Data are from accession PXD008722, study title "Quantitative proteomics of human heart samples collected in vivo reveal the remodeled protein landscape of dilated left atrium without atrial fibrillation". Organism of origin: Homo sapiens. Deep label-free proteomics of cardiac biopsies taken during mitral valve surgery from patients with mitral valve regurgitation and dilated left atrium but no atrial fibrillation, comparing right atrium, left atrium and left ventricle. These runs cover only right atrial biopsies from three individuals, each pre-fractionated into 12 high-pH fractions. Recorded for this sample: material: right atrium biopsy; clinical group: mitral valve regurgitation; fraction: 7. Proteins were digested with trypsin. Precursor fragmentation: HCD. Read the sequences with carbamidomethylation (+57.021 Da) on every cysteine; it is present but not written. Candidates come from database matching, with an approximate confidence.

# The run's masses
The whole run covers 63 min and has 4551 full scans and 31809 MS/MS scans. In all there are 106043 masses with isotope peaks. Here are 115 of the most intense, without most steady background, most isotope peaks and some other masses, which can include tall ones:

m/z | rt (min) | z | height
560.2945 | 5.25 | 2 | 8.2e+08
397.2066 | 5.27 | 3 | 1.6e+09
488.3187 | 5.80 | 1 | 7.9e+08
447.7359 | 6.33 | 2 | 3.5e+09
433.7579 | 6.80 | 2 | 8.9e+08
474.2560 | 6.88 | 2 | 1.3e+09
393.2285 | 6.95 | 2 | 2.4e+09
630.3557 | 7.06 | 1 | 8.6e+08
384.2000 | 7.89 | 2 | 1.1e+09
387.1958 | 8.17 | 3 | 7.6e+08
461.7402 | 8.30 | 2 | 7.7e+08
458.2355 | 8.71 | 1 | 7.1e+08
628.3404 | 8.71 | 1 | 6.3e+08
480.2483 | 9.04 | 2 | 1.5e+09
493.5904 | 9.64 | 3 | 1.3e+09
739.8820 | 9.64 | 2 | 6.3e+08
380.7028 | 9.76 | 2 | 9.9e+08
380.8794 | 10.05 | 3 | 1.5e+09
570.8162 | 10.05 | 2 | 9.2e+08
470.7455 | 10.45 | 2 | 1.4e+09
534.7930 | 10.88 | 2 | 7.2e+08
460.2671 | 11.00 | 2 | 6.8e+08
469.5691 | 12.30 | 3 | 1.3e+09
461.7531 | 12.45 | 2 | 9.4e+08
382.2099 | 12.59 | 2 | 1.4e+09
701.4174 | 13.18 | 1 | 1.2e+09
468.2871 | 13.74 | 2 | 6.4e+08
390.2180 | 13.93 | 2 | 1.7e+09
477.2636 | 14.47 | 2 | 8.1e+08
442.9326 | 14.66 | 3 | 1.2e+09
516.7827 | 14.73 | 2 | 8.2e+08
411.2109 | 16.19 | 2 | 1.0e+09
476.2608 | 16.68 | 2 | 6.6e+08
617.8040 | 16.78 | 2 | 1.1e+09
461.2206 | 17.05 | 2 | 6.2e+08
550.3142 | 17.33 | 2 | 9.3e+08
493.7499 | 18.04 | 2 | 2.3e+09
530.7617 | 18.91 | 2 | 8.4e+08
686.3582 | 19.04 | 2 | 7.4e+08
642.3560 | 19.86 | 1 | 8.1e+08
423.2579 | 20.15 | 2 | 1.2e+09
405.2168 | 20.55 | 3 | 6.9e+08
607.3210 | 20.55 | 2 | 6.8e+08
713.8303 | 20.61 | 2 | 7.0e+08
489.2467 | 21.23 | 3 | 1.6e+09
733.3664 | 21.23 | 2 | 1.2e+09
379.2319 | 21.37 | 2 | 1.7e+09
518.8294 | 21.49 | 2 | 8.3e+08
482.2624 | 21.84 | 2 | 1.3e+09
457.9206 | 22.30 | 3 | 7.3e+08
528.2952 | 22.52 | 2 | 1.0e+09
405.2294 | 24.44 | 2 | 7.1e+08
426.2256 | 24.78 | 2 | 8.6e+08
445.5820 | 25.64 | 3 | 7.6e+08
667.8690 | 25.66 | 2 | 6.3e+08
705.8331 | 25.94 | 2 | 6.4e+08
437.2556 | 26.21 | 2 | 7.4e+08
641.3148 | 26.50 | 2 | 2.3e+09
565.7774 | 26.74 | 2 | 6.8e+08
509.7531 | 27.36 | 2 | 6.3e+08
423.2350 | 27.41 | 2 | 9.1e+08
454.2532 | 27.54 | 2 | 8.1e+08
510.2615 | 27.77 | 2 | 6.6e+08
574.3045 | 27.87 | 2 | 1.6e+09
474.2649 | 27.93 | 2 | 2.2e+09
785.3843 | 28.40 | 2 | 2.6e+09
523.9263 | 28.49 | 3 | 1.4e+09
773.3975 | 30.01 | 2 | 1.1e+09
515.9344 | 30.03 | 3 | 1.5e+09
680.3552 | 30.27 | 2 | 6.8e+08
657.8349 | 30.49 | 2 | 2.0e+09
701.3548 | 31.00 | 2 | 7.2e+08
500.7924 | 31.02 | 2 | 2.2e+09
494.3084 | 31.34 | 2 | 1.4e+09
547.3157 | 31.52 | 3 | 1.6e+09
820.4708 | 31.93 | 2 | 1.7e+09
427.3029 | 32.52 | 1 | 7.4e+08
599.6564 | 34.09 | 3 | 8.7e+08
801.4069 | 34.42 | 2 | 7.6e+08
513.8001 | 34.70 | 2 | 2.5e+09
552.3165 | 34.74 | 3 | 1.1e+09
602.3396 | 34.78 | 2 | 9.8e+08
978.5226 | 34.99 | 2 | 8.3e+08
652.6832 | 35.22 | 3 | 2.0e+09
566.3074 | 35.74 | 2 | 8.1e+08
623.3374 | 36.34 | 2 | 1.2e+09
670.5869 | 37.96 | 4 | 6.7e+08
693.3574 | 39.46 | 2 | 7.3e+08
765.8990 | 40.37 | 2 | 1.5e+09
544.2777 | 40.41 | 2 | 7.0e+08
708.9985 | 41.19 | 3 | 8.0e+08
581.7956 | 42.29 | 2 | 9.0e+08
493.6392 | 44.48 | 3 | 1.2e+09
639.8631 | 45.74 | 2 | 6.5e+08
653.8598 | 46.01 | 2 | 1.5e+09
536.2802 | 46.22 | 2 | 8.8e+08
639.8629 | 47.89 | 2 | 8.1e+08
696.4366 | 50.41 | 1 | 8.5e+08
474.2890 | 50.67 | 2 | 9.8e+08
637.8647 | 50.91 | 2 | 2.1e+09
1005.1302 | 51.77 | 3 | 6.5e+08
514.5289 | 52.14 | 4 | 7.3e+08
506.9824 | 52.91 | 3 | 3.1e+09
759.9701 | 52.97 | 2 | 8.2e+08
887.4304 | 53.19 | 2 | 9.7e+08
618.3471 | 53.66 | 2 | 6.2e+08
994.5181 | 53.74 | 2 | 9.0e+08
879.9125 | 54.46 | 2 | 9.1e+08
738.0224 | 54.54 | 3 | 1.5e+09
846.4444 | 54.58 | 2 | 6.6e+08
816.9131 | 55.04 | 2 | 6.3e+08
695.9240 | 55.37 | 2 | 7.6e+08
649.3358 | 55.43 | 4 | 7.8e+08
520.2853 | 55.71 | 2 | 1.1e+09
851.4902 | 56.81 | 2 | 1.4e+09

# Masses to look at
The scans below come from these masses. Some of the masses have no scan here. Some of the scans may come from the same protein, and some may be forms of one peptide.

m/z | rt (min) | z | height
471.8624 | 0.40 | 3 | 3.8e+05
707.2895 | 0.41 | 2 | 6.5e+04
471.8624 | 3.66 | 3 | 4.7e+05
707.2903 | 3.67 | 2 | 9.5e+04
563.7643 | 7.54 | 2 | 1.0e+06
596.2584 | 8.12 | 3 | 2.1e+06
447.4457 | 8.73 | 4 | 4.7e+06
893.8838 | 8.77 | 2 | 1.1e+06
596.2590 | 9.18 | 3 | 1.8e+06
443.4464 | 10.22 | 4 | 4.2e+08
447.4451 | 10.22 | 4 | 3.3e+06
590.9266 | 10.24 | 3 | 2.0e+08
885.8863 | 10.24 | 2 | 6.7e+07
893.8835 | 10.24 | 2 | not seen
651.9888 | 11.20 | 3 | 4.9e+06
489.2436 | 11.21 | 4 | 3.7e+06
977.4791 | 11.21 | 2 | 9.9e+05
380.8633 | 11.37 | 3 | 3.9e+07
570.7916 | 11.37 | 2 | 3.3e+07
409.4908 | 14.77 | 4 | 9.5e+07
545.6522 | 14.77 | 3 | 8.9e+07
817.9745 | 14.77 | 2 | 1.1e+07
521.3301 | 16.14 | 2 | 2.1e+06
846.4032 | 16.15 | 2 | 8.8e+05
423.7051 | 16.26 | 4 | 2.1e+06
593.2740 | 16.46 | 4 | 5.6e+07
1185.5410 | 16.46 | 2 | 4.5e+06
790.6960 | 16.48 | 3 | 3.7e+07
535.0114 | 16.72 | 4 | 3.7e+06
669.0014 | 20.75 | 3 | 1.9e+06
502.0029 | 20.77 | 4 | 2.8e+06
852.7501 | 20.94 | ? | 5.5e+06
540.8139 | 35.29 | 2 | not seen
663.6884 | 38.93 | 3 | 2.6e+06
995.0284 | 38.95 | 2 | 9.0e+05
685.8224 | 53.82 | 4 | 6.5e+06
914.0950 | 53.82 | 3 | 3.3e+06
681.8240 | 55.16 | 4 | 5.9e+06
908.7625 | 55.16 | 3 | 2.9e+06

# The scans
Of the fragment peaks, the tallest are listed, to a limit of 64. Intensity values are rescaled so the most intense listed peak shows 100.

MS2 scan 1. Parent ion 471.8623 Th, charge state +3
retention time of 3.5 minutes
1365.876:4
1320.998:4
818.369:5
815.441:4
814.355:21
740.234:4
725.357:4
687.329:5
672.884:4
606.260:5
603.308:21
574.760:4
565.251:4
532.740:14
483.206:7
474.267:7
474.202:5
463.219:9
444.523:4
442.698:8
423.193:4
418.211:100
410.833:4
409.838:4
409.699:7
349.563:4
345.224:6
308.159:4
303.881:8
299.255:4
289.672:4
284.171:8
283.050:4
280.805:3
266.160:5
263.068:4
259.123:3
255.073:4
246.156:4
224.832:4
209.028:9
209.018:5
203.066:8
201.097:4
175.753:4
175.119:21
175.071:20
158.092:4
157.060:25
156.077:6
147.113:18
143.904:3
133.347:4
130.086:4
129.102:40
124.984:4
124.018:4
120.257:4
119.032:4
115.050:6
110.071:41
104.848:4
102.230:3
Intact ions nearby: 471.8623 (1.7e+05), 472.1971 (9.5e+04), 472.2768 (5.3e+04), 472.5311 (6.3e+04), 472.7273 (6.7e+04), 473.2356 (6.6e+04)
Shortlist:
  SDM(+15.99)VM(+15.99)MHEHHK (fairly high)
Source protein: Peptidyl-glycine alpha-amidating monooxygenase (PAM, P19021)
Assigned peaks: 110.07 immonium H, 129.10 y1-18, 130.09 y1-17, 147.11 y1, 175.07 a2, 203.07 b2, 266.16 y2-18, 284.17 y2, 474.20 y7-18(2+), 483.21 y7(2+), 532.74 y8(2+), 606.26 y9(2+), 687.33 y5, 818.37 y6

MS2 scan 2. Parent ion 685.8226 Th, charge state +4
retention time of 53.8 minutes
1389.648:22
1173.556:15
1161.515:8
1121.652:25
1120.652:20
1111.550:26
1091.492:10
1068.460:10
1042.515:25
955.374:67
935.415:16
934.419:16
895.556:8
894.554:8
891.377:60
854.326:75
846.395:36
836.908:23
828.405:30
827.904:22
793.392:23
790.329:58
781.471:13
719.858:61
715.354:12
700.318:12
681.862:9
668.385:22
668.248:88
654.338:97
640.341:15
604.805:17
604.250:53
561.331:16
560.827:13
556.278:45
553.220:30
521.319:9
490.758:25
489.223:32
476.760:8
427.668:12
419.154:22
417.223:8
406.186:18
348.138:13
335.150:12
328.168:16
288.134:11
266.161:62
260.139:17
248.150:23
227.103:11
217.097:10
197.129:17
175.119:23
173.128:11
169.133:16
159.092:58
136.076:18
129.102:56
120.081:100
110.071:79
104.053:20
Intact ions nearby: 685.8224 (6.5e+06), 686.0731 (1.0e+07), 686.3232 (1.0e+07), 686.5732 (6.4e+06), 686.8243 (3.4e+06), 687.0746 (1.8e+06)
Shortlist:
  HKPFVSHFMPVMFSLTWDM(+15.99)ACR (high)
Source protein: Elongation factor Tu, mitochondrial (TUFM, P49411)
Assigned peaks: 104.05 immonium M, 110.07 immonium H, 120.08 immonium F, 159.09 immonium W, 169.13 internal PV-28, 175.12 y1, 197.13 internal PV, 248.15 b2-18, 260.14 internal TW-28, 266.16 b2, 288.13 internal TW, 328.17 internal MPV, 335.15 y2, 406.19 y3, 417.22 b7(2+), 419.15 y6-17(2+), 427.67 y6(2+), 489.22 y4-64, 490.76 b8(2+), 553.22 y4, 556.28 b9(2+), 604.25 y5-64, 604.81 b10(2+), 654.34 b11(2+), 668.25 y5, 715.35 internal PFVSHF, 719.86 b12(2+), 790.33 y6-64, 793.39 b13(2+), 827.90 b14-18(2+), 828.41 b14-18(2+) isotope, 836.91 b14(2+), 854.33 y6, 891.38 y7-64, 955.37 y7, 1068.46 y8, 1091.49 y9-64, 1111.55 b9

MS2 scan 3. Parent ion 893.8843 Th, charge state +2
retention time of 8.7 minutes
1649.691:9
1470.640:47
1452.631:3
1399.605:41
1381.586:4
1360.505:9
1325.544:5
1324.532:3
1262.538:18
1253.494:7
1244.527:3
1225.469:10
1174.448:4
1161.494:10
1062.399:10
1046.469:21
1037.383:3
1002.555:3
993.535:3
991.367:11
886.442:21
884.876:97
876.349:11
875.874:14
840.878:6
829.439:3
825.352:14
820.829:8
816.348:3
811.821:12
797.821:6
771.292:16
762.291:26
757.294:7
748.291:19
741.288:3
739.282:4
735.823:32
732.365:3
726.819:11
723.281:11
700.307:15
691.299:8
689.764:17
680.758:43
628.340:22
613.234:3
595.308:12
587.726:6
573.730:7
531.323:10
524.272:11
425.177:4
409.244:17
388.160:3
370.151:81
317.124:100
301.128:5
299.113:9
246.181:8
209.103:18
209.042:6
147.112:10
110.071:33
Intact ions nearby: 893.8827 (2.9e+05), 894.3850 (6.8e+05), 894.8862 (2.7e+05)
Shortlist: not identified

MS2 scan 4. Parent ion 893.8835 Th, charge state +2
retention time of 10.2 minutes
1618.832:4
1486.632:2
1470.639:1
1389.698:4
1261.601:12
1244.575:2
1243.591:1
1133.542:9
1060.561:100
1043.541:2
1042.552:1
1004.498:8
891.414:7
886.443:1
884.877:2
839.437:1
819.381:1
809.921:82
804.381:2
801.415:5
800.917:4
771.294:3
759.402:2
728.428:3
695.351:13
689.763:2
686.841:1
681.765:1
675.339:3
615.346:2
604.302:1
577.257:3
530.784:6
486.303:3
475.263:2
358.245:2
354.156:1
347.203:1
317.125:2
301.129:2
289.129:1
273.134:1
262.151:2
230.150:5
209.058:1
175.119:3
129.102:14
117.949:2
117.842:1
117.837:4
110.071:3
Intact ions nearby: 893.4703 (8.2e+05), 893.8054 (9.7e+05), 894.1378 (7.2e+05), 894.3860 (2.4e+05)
Shortlist:
  HYAH(+15.99)TDCPGHADYVK (very low)
  HYAHTDCP(+15.99)GHADYVK (very low)
Localization is not certain.
Source protein: Elongation factor Tu, mitochondrial (TUFM, P49411), if the peptide is right
Assigned peaks for the leading candidate: 110.07 immonium H, 129.10 y1-18, 273.13 a2, 301.13 b2, 354.16 b3-18, 689.76 b12(2+), 771.29 b13(2+), 884.88 p-18(2+), 886.44 y8, 1486.63 y13

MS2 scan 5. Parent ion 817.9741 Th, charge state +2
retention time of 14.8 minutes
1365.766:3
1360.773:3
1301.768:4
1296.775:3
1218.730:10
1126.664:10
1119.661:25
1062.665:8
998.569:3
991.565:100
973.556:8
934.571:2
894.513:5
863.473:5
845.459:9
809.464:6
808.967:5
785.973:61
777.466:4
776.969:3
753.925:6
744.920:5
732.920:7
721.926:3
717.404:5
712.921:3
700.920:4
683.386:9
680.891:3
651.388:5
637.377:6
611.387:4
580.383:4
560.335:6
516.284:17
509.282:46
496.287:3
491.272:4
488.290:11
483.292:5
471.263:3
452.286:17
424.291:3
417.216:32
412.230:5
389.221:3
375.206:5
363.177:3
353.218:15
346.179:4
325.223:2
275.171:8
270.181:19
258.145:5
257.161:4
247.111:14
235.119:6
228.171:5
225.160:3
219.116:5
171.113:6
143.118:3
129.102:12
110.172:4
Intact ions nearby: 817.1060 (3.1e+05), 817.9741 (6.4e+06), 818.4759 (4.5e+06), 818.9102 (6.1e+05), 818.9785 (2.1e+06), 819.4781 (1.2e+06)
Shortlist:
  GLVM(+15.99)VKPGSIKPHQK (high)
Source protein: Elongation factor Tu, mitochondrial (TUFM, P49411)
Assigned peaks: 129.10 y1-18, 143.12 a2, 171.11 b2, 219.12 internal VM(+15.99)-28, 228.17 internal VK, 235.12 internal PH, 247.11 internal VM(+15.99), 257.16 y2-18, 258.15 y2-17, 270.18 b3, 275.17 y2, 325.22 internal VKP, 346.18 internal VM(+15.99)V, 353.22 b4-64, 363.18 internal PHQ, 375.21 internal M(+15.99)VK, 389.22 a4, 412.23 y3, 417.22 b4, 452.29 b5-64, 483.29 internal PGSIK, 488.29 a5, 491.27 b10-17(2+), 496.29 y9(2+), 509.28 y4, 516.28 b5, 560.34 y10(2+), 580.38 b6-64, 637.38 y5, 651.39 y12-64(2+), 680.89 b13(2+), 683.39 y12(2+), 700.92 y13-64(2+), 732.92 y13(2+), 744.92 b14(2+), 785.97 p-64(2+), 808.97 p-18(2+), 809.46 p-17(2+), 894.51 y8, 934.57 b10-64, 973.56 y9-18, 991.57 y9, 998.57 b10, 1062.67 b11-64, 1119.66 y10, 1126.66 b11, 1218.73 y11, 1296.78 b13-64, 1301.77 y12-64, 1360.77 b13, 1365.77 y12

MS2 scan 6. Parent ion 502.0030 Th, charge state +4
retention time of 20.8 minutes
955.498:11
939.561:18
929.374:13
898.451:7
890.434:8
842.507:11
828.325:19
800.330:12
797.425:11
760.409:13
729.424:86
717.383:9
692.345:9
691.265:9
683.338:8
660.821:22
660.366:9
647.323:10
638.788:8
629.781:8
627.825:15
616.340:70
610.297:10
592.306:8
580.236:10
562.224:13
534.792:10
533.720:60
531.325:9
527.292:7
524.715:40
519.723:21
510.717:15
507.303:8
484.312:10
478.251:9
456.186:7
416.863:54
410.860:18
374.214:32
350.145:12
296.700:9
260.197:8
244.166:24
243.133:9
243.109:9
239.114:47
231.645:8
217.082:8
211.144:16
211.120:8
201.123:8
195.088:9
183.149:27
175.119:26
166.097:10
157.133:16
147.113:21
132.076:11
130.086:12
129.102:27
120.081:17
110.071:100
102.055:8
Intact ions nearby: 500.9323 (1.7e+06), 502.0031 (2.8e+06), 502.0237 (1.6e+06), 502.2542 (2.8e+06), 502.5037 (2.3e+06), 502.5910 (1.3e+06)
Shortlist:
  HTPEDHPDHPLLLEAQR (high)
Source protein: Rho guanine nucleotide exchange factor 17 (ARHGEF17, Q96PE2)
Assigned peaks: 102.06 immonium E, 110.07 immonium H, 175.12 y1, 183.15 internal PL-28, 211.12 a2, 211.14 internal PL, 239.11 b2, 243.13 internal LE, 350.15 b6-18(2+), 374.21 y3, 456.19 b8-18(2+), 524.72 b9-18(2+), 533.72 b9(2+), 562.22 b5-18, 580.24 b5, 616.34 y5, 629.78 b11-18(2+), 638.79 b11(2+), 691.27 internal PEDHPD, 729.42 y6, 842.51 y7, 929.37 b8, 939.56 y8

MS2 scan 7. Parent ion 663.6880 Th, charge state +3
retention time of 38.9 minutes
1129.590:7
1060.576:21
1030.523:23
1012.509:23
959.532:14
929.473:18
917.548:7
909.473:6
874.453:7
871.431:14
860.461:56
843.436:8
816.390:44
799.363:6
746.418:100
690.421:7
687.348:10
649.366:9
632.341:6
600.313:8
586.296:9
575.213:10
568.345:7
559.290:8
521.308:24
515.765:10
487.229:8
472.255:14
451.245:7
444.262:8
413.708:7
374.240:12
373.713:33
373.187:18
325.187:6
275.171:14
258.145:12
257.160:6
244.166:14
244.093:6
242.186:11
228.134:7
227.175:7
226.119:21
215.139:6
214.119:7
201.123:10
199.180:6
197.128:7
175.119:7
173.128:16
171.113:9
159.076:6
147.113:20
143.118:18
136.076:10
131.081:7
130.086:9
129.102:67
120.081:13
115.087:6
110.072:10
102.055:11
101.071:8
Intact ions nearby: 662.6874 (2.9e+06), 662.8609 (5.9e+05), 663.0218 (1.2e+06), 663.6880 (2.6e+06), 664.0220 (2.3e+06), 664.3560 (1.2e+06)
Shortlist:
  LKAMDQEITVNPQFVQK (high)
Source protein: COP9 signalosome complex subunit 3 (COPS3, Q9UNS2)
Assigned peaks: 101.07 immonium Q, 102.06 immonium E, 120.08 immonium F, 129.10 y1-18, 130.09 y1-17, 147.11 y1, 173.13 internal TV-28, 197.13 internal IT-18, 201.12 internal TV, 214.12 internal VN, 215.14 internal IT, 226.12 internal PQ, 228.13 internal VQ, 242.19 b2, 244.09 internal DQ, 257.16 y2-18, 258.15 y2-17, 275.17 y2, 325.19 y5(2+), 373.19 internal PQF, 373.71 y6(2+), 374.24 y3, 444.26 b4, 472.26 internal PQFV, 487.23 internal NPQF, 515.77 b9(2+), 521.31 y4, 559.29 b5, 600.31 internal PQFVQ, 632.34 y5-17, 649.37 y5, 687.35 b6, 746.42 y6, 799.36 b7-17, 816.39 b7, 843.44 y7-17, 860.46 y7, 929.47 b8, 959.53 y8, 1012.51 b9-18, 1030.52 b9, 1060.58 y9, 1129.59 b10

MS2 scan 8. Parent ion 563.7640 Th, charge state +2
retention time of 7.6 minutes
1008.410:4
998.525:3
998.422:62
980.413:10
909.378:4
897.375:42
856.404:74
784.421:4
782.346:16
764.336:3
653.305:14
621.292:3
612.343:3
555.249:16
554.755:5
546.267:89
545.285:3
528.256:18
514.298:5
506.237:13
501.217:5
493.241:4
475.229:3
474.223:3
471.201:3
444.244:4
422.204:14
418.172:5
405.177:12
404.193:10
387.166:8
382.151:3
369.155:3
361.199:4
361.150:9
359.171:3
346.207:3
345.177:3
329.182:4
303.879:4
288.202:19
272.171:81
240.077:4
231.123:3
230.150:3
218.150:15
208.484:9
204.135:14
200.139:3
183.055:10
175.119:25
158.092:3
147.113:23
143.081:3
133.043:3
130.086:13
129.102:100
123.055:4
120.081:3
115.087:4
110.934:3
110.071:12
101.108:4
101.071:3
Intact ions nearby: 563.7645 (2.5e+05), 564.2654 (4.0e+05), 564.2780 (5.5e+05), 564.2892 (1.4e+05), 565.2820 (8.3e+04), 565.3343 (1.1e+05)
Shortlist:
  KTDEFCQAK (high)
Source protein: LEM domain-containing protein 2 (LEMD2, Q8NC56)
Assigned peaks: 101.07 immonium Q, 101.11 a1, 120.08 immonium F, 129.10 y1-18, 130.09 y1-17, 133.04 immonium C(cam), 147.11 y1, 200.14 y2-18, 218.15 y2, 230.15 b2, 329.18 y3-17, 345.18 b3, 346.21 y3, 382.15 b6-18(2+), 474.22 b4, 506.24 y4, 554.76 p-18(2+), 555.25 p-17(2+), 621.29 b5, 653.31 y5, 764.34 y6-18, 782.35 y6, 897.38 y7, 909.38 b7, 980.41 b8, 998.42 y8

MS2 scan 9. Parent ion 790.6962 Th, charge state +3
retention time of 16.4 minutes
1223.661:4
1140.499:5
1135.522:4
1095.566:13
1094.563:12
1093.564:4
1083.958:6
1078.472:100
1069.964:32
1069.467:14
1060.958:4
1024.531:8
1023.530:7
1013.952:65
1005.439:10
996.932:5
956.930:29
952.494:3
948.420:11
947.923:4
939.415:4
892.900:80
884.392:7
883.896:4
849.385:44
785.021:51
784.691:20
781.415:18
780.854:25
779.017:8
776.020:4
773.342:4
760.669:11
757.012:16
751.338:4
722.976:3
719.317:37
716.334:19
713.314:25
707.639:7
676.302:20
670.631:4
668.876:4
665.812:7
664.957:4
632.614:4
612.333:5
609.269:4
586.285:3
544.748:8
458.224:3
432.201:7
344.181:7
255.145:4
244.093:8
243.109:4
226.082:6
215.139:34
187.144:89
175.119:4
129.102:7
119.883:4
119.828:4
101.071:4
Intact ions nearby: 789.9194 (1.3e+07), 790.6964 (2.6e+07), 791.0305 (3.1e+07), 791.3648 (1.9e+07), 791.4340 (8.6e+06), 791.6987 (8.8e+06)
Shortlist:
  TLENQSHETLERENQECPR (high)
Source protein: Nestin (NES, P48681)
Assigned peaks: 101.07 immonium Q, 175.12 y1, 187.14 a2, 215.14 b2, 226.08 internal EN-18, 243.11 internal NQ, 244.09 internal EN, 255.15 y2-17, 344.18 b3, 432.20 y3, 458.22 b4, 544.75 y8(2+), 586.29 b5, 609.27 y9(2+), 665.81 y10(2+), 676.30 y16(3+), 716.33 y11(2+), 719.32 y17(3+), 757.01 y18(3+), 780.85 y12(2+), 784.69 p-18(3+), 785.02 p-17(3+), 849.39 y13(2+), 883.90 y14-18(2+), 884.39 y14-17(2+), 892.90 y14(2+), 939.42 b8, 947.92 y15-18(2+), 948.42 y15-17(2+), 956.93 y15(2+), 1005.44 y16-17(2+), 1013.95 y16(2+), 1069.47 y17-18(2+), 1069.96 y17-17(2+), 1078.47 y17(2+)

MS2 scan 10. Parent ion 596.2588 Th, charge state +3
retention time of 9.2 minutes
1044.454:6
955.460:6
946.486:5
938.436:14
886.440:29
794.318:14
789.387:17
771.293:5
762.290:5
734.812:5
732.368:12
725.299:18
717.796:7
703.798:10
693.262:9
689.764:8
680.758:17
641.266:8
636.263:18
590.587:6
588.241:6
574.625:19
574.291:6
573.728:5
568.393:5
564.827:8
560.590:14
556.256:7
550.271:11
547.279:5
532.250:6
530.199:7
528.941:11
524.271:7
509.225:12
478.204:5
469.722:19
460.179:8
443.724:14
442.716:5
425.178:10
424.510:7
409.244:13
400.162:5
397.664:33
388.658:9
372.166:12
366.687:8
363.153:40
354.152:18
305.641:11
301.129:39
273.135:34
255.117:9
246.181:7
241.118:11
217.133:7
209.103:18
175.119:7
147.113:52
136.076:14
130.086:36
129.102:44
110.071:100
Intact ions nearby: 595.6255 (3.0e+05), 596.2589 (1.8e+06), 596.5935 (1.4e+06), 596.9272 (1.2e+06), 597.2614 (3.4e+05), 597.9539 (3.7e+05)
Shortlist:
  HYAHTDCP(+15.99)GHADYVK (medium)
Source protein: Elongation factor Tu, mitochondrial (TUFM, P49411), if the peptide is right
Assigned peaks: 110.07 immonium H, 129.10 y1-18, 130.09 y1-17, 136.08 immonium Y, 147.11 y1, 209.10 internal AH, 246.18 y2, 255.12 b4(2+), 273.14 a2, 301.13 b2, 305.64 b5(2+), 354.15 b3-18, 363.15 b6(2+), 366.69 y6(2+), 372.17 b3, 409.24 y3, 425.18 internal AHTD, 442.72 y8-18(2+), 509.23 b4, 524.27 y4, 590.59 p-17(3+), 680.76 b12-18(2+), 689.76 b12(2+), 725.30 b6, 732.37 y6, 734.81 y13-18(2+), 762.29 b13-18(2+), 771.29 b13(2+), 789.39 y7, 1044.45 y9-18

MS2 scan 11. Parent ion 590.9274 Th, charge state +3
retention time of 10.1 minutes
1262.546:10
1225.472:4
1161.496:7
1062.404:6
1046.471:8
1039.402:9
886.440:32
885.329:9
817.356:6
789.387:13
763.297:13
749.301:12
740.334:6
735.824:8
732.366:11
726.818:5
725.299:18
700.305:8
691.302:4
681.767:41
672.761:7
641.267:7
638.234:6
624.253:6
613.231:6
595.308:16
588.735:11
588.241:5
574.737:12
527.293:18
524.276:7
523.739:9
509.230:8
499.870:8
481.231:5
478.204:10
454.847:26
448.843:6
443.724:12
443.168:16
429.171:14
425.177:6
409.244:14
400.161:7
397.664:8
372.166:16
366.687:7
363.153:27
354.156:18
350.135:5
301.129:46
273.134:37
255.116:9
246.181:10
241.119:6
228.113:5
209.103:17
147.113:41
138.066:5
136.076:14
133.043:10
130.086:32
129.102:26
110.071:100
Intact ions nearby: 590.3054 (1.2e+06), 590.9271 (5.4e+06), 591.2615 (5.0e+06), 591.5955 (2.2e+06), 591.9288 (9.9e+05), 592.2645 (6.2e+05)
Shortlist:
  HYAHTDCPGHADYVK (high)
Source protein: Elongation factor Tu, mitochondrial (TUFM, P49411)
Assigned peaks: 110.07 immonium H, 129.10 y1-18, 130.09 y1-17, 133.04 immonium C(cam), 136.08 immonium Y, 147.11 y1, 209.10 internal AH, 246.18 y2, 255.12 b4(2+), 273.13 a2, 301.13 b2, 350.14 internal ADY, 354.16 b3-18, 363.15 b6(2+), 366.69 y6(2+), 372.17 b3, 409.24 y3, 425.18 internal AHTD, 443.17 b7(2+), 443.72 y8(2+), 478.20 internal PGHAD, 481.23 a4, 509.23 b4, 523.74 y9(2+), 524.28 y4, 588.74 b10(2+), 595.31 y5, 624.25 b11(2+), 641.27 internal PGHADY, 672.76 b12-18(2+), 681.77 b12(2+), 691.30 y12-18(2+), 700.31 y12(2+), 725.30 b6, 726.82 y13-18(2+), 732.37 y6, 735.82 y13(2+), 763.30 b13(2+), 789.39 y7, 817.36 y14(2+), 885.33 b7, 886.44 y8, 1039.40 b9, 1046.47 y9, 1161.50 y10, 1262.55 y11

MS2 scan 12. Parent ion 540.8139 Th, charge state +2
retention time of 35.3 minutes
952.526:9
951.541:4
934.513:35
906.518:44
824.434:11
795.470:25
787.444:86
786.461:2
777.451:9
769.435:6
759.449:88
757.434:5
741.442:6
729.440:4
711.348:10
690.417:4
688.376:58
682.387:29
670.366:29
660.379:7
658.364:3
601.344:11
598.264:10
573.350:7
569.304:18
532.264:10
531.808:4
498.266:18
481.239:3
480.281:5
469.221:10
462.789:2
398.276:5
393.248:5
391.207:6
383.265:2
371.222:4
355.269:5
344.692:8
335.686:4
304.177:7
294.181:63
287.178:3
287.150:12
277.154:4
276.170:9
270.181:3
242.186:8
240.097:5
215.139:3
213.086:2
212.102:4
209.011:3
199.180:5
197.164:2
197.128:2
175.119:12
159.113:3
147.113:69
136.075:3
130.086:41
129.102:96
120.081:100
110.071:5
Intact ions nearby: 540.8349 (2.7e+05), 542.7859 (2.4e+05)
Shortlist:
  FRSPLSVFK (high)
Source protein: Peptidyl-glycine alpha-amidating monooxygenase (PAM, P19021)
Assigned peaks: 120.08 immonium F, 129.10 y1-18, 130.09 y1-17, 147.11 y1, 276.17 y2-18, 277.15 y2-17, 287.15 b2-17, 294.18 y2, 304.18 b2, 335.69 b6-18(2+), 344.69 b6(2+), 391.21 b3, 393.25 y3, 480.28 y4, 531.81 p-18(2+), 573.35 a5, 601.34 b5, 660.38 a6, 670.37 b6-18, 688.38 b6, 690.42 y6, 759.45 a7, 769.44 b7-18, 777.45 y7, 787.44 b7, 906.52 a8, 934.51 b8

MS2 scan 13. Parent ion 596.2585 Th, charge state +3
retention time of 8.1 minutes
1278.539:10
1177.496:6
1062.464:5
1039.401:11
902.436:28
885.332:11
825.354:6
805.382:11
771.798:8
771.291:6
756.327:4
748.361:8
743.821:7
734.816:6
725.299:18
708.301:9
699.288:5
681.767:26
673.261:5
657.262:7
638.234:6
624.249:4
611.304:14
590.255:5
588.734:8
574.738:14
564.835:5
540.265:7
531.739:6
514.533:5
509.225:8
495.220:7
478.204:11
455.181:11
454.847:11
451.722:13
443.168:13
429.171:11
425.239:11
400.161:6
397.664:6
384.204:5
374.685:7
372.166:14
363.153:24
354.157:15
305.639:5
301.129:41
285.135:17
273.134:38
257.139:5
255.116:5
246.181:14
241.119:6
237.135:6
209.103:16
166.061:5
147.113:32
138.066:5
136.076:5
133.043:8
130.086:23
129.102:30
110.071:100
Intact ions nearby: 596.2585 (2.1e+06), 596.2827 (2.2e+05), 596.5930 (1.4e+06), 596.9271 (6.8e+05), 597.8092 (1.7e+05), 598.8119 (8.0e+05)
Shortlist: no confident match

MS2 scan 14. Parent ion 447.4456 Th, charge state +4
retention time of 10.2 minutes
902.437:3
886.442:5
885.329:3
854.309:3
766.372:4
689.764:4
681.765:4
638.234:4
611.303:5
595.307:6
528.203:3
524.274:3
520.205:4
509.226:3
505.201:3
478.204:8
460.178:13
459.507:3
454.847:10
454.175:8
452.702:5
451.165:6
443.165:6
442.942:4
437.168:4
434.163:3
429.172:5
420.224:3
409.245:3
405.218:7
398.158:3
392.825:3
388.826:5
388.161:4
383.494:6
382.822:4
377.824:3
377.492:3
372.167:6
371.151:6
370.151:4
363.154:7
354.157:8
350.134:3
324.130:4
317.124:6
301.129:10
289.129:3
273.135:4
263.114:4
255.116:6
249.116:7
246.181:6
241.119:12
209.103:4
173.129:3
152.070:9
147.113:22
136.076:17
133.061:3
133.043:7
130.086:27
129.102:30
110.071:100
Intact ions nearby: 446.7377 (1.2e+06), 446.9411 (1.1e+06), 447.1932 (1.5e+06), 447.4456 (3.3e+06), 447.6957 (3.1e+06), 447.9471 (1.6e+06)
Shortlist: not identified

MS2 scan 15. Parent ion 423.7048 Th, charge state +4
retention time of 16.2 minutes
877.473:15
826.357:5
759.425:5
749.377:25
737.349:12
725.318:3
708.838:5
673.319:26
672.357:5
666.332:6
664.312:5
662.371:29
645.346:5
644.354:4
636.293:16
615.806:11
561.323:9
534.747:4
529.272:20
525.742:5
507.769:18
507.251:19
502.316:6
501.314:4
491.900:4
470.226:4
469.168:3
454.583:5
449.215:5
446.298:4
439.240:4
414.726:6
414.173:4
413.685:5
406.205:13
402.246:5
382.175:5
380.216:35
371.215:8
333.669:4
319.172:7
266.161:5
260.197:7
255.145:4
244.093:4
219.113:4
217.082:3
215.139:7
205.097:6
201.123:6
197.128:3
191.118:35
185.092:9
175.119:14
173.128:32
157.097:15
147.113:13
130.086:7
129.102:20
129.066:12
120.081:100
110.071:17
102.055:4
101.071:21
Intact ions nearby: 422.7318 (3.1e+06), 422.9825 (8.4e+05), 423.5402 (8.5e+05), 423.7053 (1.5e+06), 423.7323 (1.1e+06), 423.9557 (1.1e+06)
Shortlist:
  AFGADSEHKLETSSGR (high)
Source protein: a variant or close relative of Peptidyl-glycine alpha-amidating monooxygenase (PAM, P19021)
Assigned peaks: 101.07 internal GA-28, 102.06 immonium E, 110.07 immonium H, 120.08 immonium F, 129.07 internal GA, 175.12 y1, 191.12 a2, 205.10 internal FG, 217.08 internal SE, 219.11 b2, 244.09 internal GAD, 266.16 internal HK, 319.17 y3, 406.21 y4, 439.24 y8(2+), 449.22 y12(3+), 469.17 internal DSEH, 491.90 y14(3+), 507.25 y5, 507.77 y9(2+), 615.81 y11(2+), 636.29 y6, 664.31 y12-18(2+), 673.32 y12(2+), 708.84 y13(2+), 737.35 y14(2+), 749.38 y7, 877.47 y8

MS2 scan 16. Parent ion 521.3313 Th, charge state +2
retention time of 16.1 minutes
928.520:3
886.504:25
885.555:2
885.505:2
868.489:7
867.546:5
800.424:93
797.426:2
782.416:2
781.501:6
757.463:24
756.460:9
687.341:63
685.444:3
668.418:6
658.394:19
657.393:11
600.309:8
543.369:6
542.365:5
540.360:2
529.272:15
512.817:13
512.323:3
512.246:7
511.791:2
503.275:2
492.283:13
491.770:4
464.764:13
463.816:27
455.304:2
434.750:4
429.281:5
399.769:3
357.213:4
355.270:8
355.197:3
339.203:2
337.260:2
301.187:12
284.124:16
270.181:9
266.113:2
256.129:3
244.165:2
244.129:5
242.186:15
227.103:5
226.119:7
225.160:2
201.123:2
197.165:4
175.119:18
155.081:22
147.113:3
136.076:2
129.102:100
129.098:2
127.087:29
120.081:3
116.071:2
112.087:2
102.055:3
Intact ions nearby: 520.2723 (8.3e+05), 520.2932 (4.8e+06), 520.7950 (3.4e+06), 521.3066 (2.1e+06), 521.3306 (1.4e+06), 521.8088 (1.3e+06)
Shortlist:
  DKIQLLRR (fairly high)
Source protein: ATP synthase mitochondrial F1 complex assembly factor 1 (ATPAF1, Q5TC12)
Assigned peaks: 112.09 immonium R-17, 175.12 y1, 226.12 b2-18, 227.10 b2-17, 244.13 b2, 339.20 b3-18, 357.21 b3, 399.77 y6(2+), 455.30 y7-17(2+), 463.82 y7(2+), 512.32 p-18(2+), 512.82 p-17(2+), 540.36 y4-17, 668.42 y5-17, 685.44 y5, 781.50 y6-17, 867.55 b7
Likely interfering peptide: APDVDIKGPK (2+), giving 147.11 y1, 244.17 y2, 284.12 b3, 301.19 y3, 429.28 y4, 542.37 y5, 657.39 y6, 756.46 y7

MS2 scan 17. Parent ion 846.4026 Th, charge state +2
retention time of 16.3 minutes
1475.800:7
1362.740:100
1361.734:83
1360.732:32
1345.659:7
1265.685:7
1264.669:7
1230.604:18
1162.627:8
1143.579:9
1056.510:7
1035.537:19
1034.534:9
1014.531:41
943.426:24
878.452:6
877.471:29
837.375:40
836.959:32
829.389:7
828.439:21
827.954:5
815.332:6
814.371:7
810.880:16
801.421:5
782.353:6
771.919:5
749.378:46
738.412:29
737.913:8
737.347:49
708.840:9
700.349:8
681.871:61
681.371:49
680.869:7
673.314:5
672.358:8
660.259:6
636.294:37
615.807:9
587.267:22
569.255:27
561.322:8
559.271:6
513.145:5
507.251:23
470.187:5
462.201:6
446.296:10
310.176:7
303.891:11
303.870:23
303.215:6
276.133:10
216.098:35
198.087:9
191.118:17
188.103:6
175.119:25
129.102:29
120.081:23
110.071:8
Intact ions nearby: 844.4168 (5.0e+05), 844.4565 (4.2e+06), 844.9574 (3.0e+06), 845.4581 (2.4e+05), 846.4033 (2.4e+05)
The same neutral mass as scan 15, in a different charge state and at about the same time. Recurring here: that scan's y5, y6, y7, y8, y11(2+), y12(2+), y13(2+) and y14(2+).
Shortlist:
  AFGADSEHKLETSSGR (high)
Source protein: a variant or close relative of Peptidyl-glycine alpha-amidating monooxygenase (PAM, P19021)
Assigned peaks: 110.07 immonium H, 120.08 immonium F, 175.12 y1, 191.12 a2, 276.13 b3, 462.20 b5, 507.25 y5, 615.81 y11(2+), 636.29 y6, 660.26 b7-18, 673.31 y12(2+), 708.84 y13(2+), 737.35 y14(2+), 749.38 y7, 810.88 y15(2+), 815.33 b8, 877.47 y8, 943.43 b9, 1014.53 y9, 1056.51 b10, 1143.58 y10, 1230.60 y11

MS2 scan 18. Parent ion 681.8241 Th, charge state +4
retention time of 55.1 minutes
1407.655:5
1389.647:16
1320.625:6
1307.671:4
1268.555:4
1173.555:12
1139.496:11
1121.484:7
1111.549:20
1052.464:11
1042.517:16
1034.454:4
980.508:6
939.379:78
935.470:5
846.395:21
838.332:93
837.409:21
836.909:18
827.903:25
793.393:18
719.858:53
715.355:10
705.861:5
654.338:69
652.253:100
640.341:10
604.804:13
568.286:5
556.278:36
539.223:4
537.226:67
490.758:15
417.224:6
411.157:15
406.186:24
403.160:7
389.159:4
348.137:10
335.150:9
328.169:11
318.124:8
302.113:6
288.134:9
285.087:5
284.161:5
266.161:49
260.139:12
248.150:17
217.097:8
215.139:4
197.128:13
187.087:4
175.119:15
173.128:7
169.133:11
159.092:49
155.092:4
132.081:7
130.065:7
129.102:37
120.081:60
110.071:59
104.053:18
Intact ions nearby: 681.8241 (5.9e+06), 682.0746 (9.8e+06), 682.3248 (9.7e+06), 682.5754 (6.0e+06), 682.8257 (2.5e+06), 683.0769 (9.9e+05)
Compared with scan 2, the neutral mass is about 15.99 Da lighter. The peaks in common include that scan's b10(2+), b11(2+), b12(2+), b13(2+), b14(2+), y1, y2 and y3. Shifted by that mass: that scan's y4 to 537.23, y5 to 652.25, y6 to 838.33, y7 to 939.38, y8 to 1052.46.
Shortlist:
  HKPFVSHFMPVMFSLTWDMACR (high)
Source protein: Elongation factor Tu, mitochondrial (TUFM, P49411)
Assigned peaks: 104.05 immonium M, 110.07 immonium H, 120.08 immonium F, 159.09 immonium W, 169.13 internal PV-28, 175.12 y1, 197.13 internal PV, 215.14 internal LT, 248.15 b2-18, 260.14 internal TW-28, 266.16 b2, 288.13 internal TW, 302.11 internal WD, 318.12 y2-17, 328.17 internal MPV, 335.15 y2, 389.16 y3-17, 403.16 internal TWD, 406.19 y3, 411.16 y6-17(2+), 417.22 b7(2+), 490.76 b8(2+), 537.23 y4, 556.28 b9(2+), 568.29 internal PFVSH, 604.80 b10(2+), 652.25 y5, 654.34 b11(2+), 715.36 internal PFVSHF, 719.86 b12(2+), 793.39 b13(2+), 827.90 b14-18(2+), 836.91 b14(2+), 837.41 b14(2+) isotope, 838.33 y6, 939.38 y7, 980.51 b8, 1034.45 y8-18, 1052.46 y8, 1111.55 b9, 1121.48 y9-18, 1139.50 y9, 1268.56 y10-18, 1307.67 b11

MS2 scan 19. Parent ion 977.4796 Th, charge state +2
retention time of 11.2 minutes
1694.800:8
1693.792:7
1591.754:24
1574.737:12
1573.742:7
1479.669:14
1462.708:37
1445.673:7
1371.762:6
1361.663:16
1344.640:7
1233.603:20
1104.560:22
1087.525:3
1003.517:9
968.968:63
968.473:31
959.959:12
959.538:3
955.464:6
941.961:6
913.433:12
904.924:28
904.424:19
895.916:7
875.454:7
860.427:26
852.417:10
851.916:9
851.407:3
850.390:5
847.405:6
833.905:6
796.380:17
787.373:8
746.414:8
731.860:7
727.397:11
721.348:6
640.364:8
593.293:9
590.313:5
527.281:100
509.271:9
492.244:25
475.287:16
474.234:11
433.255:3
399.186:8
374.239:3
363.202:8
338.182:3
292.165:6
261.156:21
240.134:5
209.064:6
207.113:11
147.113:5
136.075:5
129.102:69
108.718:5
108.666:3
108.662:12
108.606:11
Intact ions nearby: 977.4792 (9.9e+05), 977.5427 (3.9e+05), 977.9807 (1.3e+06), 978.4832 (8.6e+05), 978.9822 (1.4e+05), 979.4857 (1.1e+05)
Shortlist:
  AYKETQETQERDTLNK (high)
Source protein: Translation initiation factor IF-3, mitochondrial (MTIF3, Q9H2K0)
Assigned peaks: 129.10 y1-18, 136.08 immonium Y, 147.11 y1, 207.11 a2, 261.16 y2, 292.17 internal YK, 363.20 b3, 374.24 y3, 474.23 b4-18, 475.29 y4, 492.24 b4, 590.31 y5, 593.29 b5, 721.35 b6, 731.86 y12(2+), 746.41 y6, 787.37 y13-18(2+), 796.38 y13(2+), 847.41 b14(2+), 850.39 b7, 851.92 y14-17(2+), 852.42 y14-17(2+) isotope, 860.43 y14(2+), 875.45 y7, 895.92 b15-17(2+), 904.42 b15(2+), 904.92 b15(2+) isotope, 941.96 y15(2+), 968.47 p-18(2+), 968.97 p-17(2+), 1003.52 y8, 1104.56 y9, 1233.60 y10, 1344.64 y11-17, 1361.66 y11, 1445.67 y12-17, 1462.71 y12, 1479.67 b12, 1573.74 y13-18, 1574.74 y13-17, 1591.75 y13, 1693.79 b14, 1694.80 b14 isotope

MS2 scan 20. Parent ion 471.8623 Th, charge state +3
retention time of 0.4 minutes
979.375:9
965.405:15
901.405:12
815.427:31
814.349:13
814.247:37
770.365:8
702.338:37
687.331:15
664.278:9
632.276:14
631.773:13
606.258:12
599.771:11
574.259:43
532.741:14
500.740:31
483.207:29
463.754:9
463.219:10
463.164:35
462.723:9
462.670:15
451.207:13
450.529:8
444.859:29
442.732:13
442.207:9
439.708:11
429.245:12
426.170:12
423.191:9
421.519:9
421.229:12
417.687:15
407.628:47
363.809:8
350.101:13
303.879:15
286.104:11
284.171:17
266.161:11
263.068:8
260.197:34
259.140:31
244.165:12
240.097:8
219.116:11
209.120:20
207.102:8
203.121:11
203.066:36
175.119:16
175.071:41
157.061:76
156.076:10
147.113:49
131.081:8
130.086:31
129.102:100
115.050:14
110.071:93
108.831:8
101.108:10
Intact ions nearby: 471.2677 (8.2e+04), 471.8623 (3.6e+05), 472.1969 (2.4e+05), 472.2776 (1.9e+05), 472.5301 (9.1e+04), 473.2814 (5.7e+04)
Same precursor as scan 1, but 3 min earlier. A modification may sit on another residue here, which would move the fragments between the two sites. Shared peaks include scan 1's b2, y1, y2, y5, y7(2+), y8(2+) and y9(2+).
Shortlist:
  SDM(+15.99)VMM(+15.99)HEHHK (fairly high)
  SDM(+15.99)VM(+15.99)MHEHHK (very low)
Localization is not certain.
Source protein: Peptidyl-glycine alpha-amidating monooxygenase (PAM, P19021)
Assigned peaks for the leading candidate: 101.11 immonium K, 110.07 immonium H, 129.10 y1-18, 130.09 y1-17, 147.11 y1, 175.07 a2, 203.07 b2, 266.16 y2-18, 284.17 y2, 286.10 b3-64, 350.10 b3, 417.69 y6(2+), 421.23 y3, 450.53 p-64(3+), 451.21 y7-64(2+), 483.21 y7(2+), 500.74 y8-64(2+), 532.74 y8(2+), 574.26 y9-64(2+), 606.26 y9(2+), 687.33 y5, 770.37 y6-64, 901.41 y7-64, 965.41 y7

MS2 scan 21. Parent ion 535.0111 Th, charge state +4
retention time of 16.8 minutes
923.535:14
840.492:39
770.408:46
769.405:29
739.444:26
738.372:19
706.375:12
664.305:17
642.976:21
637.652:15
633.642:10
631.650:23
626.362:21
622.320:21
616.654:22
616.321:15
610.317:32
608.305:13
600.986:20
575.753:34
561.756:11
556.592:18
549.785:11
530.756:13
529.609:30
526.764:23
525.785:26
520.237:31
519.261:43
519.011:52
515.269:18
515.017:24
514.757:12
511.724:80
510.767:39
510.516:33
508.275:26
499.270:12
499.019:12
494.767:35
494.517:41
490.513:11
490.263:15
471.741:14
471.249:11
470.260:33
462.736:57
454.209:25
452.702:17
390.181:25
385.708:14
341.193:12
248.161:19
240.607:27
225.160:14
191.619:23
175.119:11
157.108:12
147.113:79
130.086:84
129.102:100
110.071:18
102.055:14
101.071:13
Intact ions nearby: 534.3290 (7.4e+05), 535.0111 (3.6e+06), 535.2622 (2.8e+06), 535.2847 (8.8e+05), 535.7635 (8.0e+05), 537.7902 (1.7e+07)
Shortlist:
  RRS(+79.97)LGEQDQM(+15.99)TLRPPEK (high)
Source protein: Nestin (NES, P48681)
Assigned peaks: 101.07 immonium Q, 102.06 immonium E, 129.10 y1-18, 130.09 y1-17, 147.11 y1, 157.11 b2(2+), 191.62 b3-98(2+), 240.61 b3(2+), 248.16 b4-98(2+), 341.19 b6-98(2+), 390.18 b6(2+), 454.21 b7(2+), 462.74 b8-98(2+), 470.26 y4, 510.52 p-98(4+), 510.77 p-98(4+) isotope, 511.72 b8(2+), 519.01 p-64(4+), 519.26 p-64(4+) isotope, 526.76 b9-98(2+), 530.76 p-17(4+), 549.79 y9-17(2+), 556.59 b13(3+), 575.75 b9(2+), 626.36 y5, 664.31 b16(3+), 739.44 y6, 840.49 y7, 923.54 y8-64

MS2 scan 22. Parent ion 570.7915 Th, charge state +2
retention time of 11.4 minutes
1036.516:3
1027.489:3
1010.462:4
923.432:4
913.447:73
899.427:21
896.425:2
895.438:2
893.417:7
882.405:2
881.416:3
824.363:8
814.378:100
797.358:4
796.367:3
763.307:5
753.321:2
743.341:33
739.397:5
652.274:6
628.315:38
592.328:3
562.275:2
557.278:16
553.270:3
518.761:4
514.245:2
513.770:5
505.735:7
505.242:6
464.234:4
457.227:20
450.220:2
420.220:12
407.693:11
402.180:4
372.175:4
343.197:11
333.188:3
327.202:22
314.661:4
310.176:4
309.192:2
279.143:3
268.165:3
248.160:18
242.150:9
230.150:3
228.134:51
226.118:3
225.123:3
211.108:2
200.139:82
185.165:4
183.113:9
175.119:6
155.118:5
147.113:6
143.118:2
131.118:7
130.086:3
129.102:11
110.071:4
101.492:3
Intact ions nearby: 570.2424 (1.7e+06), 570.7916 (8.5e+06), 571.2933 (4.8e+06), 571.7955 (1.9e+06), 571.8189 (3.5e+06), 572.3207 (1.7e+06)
Shortlist:
  IQCFKTDTK (high)
Source protein: Peptidyl-glycine alpha-amidating monooxygenase (PAM, P19021)
Assigned peaks: 129.10 y1-18, 130.09 y1-17, 147.11 y1, 225.12 b2-17, 230.15 y2-18, 242.15 b2, 248.16 y2, 402.18 b3, 450.22 y7(2+), 464.23 y4, 505.24 y8-18(2+), 505.74 y8-17(2+), 514.25 y8(2+), 562.28 p-17(2+), 592.33 y5, 739.40 y6, 881.42 y7-18, 882.41 y7-17, 893.42 b7, 899.43 y7, 1010.46 y8-17, 1027.49 y8

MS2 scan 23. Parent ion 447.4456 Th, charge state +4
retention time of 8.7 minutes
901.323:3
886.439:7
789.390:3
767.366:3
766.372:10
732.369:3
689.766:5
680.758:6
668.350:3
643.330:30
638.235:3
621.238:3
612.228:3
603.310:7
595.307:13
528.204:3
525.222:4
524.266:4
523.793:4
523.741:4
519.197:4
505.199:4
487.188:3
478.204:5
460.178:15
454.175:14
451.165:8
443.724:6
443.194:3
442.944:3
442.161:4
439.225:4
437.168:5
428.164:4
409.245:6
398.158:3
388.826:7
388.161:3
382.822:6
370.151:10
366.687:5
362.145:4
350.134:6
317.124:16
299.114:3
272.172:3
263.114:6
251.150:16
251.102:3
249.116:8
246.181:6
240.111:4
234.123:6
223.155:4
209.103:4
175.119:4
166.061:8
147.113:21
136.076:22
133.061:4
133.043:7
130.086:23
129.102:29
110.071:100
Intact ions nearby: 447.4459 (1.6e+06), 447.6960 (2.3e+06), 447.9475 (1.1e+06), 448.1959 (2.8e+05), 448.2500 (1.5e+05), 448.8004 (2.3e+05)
Compared with scan 11, the neutral mass is about 15.99 Da heavier. Shared peaks include that scan's y4, y5, y6, y6(2+), y7, y8, y8(2+) and y9(2+). Shifted by that mass, divided by the ion's charge: that scan's b2 to 317.12, b3 to 388.16, b4 to 525.22, b4(2+) to 263.11, b7 to 901.32.
Shortlist:
  H(+15.99)YAHTDCPGHADYVK (medium)
Source protein: Elongation factor Tu, mitochondrial (TUFM, P49411), if the peptide is right
Assigned peaks: 110.07 immonium H, 129.10 y1-18, 130.09 y1-17, 133.04 immonium C(cam), 136.08 immonium Y, 147.11 y1, 209.10 internal AH, 246.18 y2, 263.11 b4(2+), 299.11 b2-18, 317.12 b2, 350.13 internal ADY, 362.15 b6-18(2+), 366.69 y6(2+), 370.15 b3-18, 388.16 b3, 398.16 b10(3+), 409.25 y3, 442.16 b7-18(2+), 442.94 p-18(4+), 443.19 p-17(4+), 443.72 y8(2+), 451.17 b7(2+), 460.18 b12(3+), 478.20 internal PGHAD, 519.20 b9-18(2+), 523.74 y9(2+), 524.27 y4, 525.22 b4, 528.20 b9(2+), 595.31 y5, 680.76 b12-18(2+), 689.77 b12(2+), 732.37 y6, 789.39 y7, 886.44 y8, 901.32 b7

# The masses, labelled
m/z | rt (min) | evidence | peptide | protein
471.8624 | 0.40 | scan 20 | SDM(+15.99)VMM(+15.99)HEHHK (site uncertain) | PAM
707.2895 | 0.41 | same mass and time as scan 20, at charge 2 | SDM(+15.99)VMM(+15.99)HEHHK (site uncertain) | PAM
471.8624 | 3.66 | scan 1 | SDM(+15.99)VM(+15.99)MHEHHK | PAM
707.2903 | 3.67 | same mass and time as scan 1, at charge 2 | SDM(+15.99)VM(+15.99)MHEHHK | PAM
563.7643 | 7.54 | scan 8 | KTDEFCQAK | LEMD2
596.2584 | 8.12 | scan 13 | unknown | -
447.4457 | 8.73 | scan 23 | H(+15.99)YAHTDCPGHADYVK (uncertain) | TUFM, if the peptide is right
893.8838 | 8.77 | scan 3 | unknown | -
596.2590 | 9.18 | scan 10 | HYAHTDCP(+15.99)GHADYVK (uncertain) | TUFM, if the peptide is right
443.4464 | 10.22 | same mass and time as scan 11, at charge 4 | HYAHTDCPGHADYVK | TUFM
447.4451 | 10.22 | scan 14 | unknown | -
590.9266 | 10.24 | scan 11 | HYAHTDCPGHADYVK | TUFM
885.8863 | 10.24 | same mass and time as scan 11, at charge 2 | HYAHTDCPGHADYVK | TUFM
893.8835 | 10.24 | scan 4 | HYAH(+15.99)TDCPGHADYVK (only a guess) | TUFM, if the peptide is right
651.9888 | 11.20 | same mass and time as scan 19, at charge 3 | AYKETQETQERDTLNK | MTIF3
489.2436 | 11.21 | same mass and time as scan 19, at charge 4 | AYKETQETQERDTLNK | MTIF3
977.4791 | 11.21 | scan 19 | AYKETQETQERDTLNK | MTIF3
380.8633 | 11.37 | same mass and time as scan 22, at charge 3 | IQCFKTDTK | PAM
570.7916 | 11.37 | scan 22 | IQCFKTDTK | PAM
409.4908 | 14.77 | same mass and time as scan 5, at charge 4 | GLVM(+15.99)VKPGSIKPHQK | TUFM
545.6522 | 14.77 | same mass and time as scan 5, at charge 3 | GLVM(+15.99)VKPGSIKPHQK | TUFM
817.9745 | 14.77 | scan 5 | GLVM(+15.99)VKPGSIKPHQK | TUFM
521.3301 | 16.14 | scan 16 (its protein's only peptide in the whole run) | DKIQLLRR | ATPAF1 (rests on one peptide)
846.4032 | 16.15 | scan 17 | AFGADSEHKLETSSGR | a variant or close relative of PAM
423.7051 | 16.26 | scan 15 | AFGADSEHKLETSSGR | a variant or close relative of PAM
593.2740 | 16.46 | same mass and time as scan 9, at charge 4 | TLENQSHETLERENQECPR | NES
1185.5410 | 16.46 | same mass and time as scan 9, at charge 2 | TLENQSHETLERENQECPR | NES
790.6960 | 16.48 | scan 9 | TLENQSHETLERENQECPR | NES
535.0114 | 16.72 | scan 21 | RRS(+79.97)LGEQDQM(+15.99)TLRPPEK | NES
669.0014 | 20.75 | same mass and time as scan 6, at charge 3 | HTPEDHPDHPLLLEAQR | ARHGEF17
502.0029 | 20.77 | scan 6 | HTPEDHPDHPLLLEAQR | ARHGEF17
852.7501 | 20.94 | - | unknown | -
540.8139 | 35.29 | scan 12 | FRSPLSVFK | PAM
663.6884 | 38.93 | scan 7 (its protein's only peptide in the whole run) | LKAMDQEITVNPQFVQK | COPS3 (rests on one peptide)
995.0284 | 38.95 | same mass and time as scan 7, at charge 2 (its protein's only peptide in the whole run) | LKAMDQEITVNPQFVQK | COPS3 (rests on one peptide)
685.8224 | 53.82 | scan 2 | HKPFVSHFMPVMFSLTWDM(+15.99)ACR | TUFM
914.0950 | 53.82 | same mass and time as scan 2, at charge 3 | HKPFVSHFMPVMFSLTWDM(+15.99)ACR | TUFM
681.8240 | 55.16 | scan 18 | HKPFVSHFMPVMFSLTWDMACR | TUFM
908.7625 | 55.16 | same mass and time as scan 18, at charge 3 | HKPFVSHFMPVMFSLTWDMACR | TUFM

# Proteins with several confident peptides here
- Scans 1, 12, 15, 17, 20 and 22: 4 peptides of Peptidyl-glycine alpha-amidating monooxygenase (PAM, P19021) or of its close relatives.
- Scans 2, 5, 11 and 18: 3 peptides of Elongation factor Tu, mitochondrial (TUFM, P49411). These scans cover residues 124-138, 340-354 and 370-391 of its 455 residues. Scans 4, 10 and 23 may belong here too.
- Scans 9 and 21: 2 peptides of Nestin (NES, P48681). These scans cover residues 559-577 and 766-782 of its 1621 residues.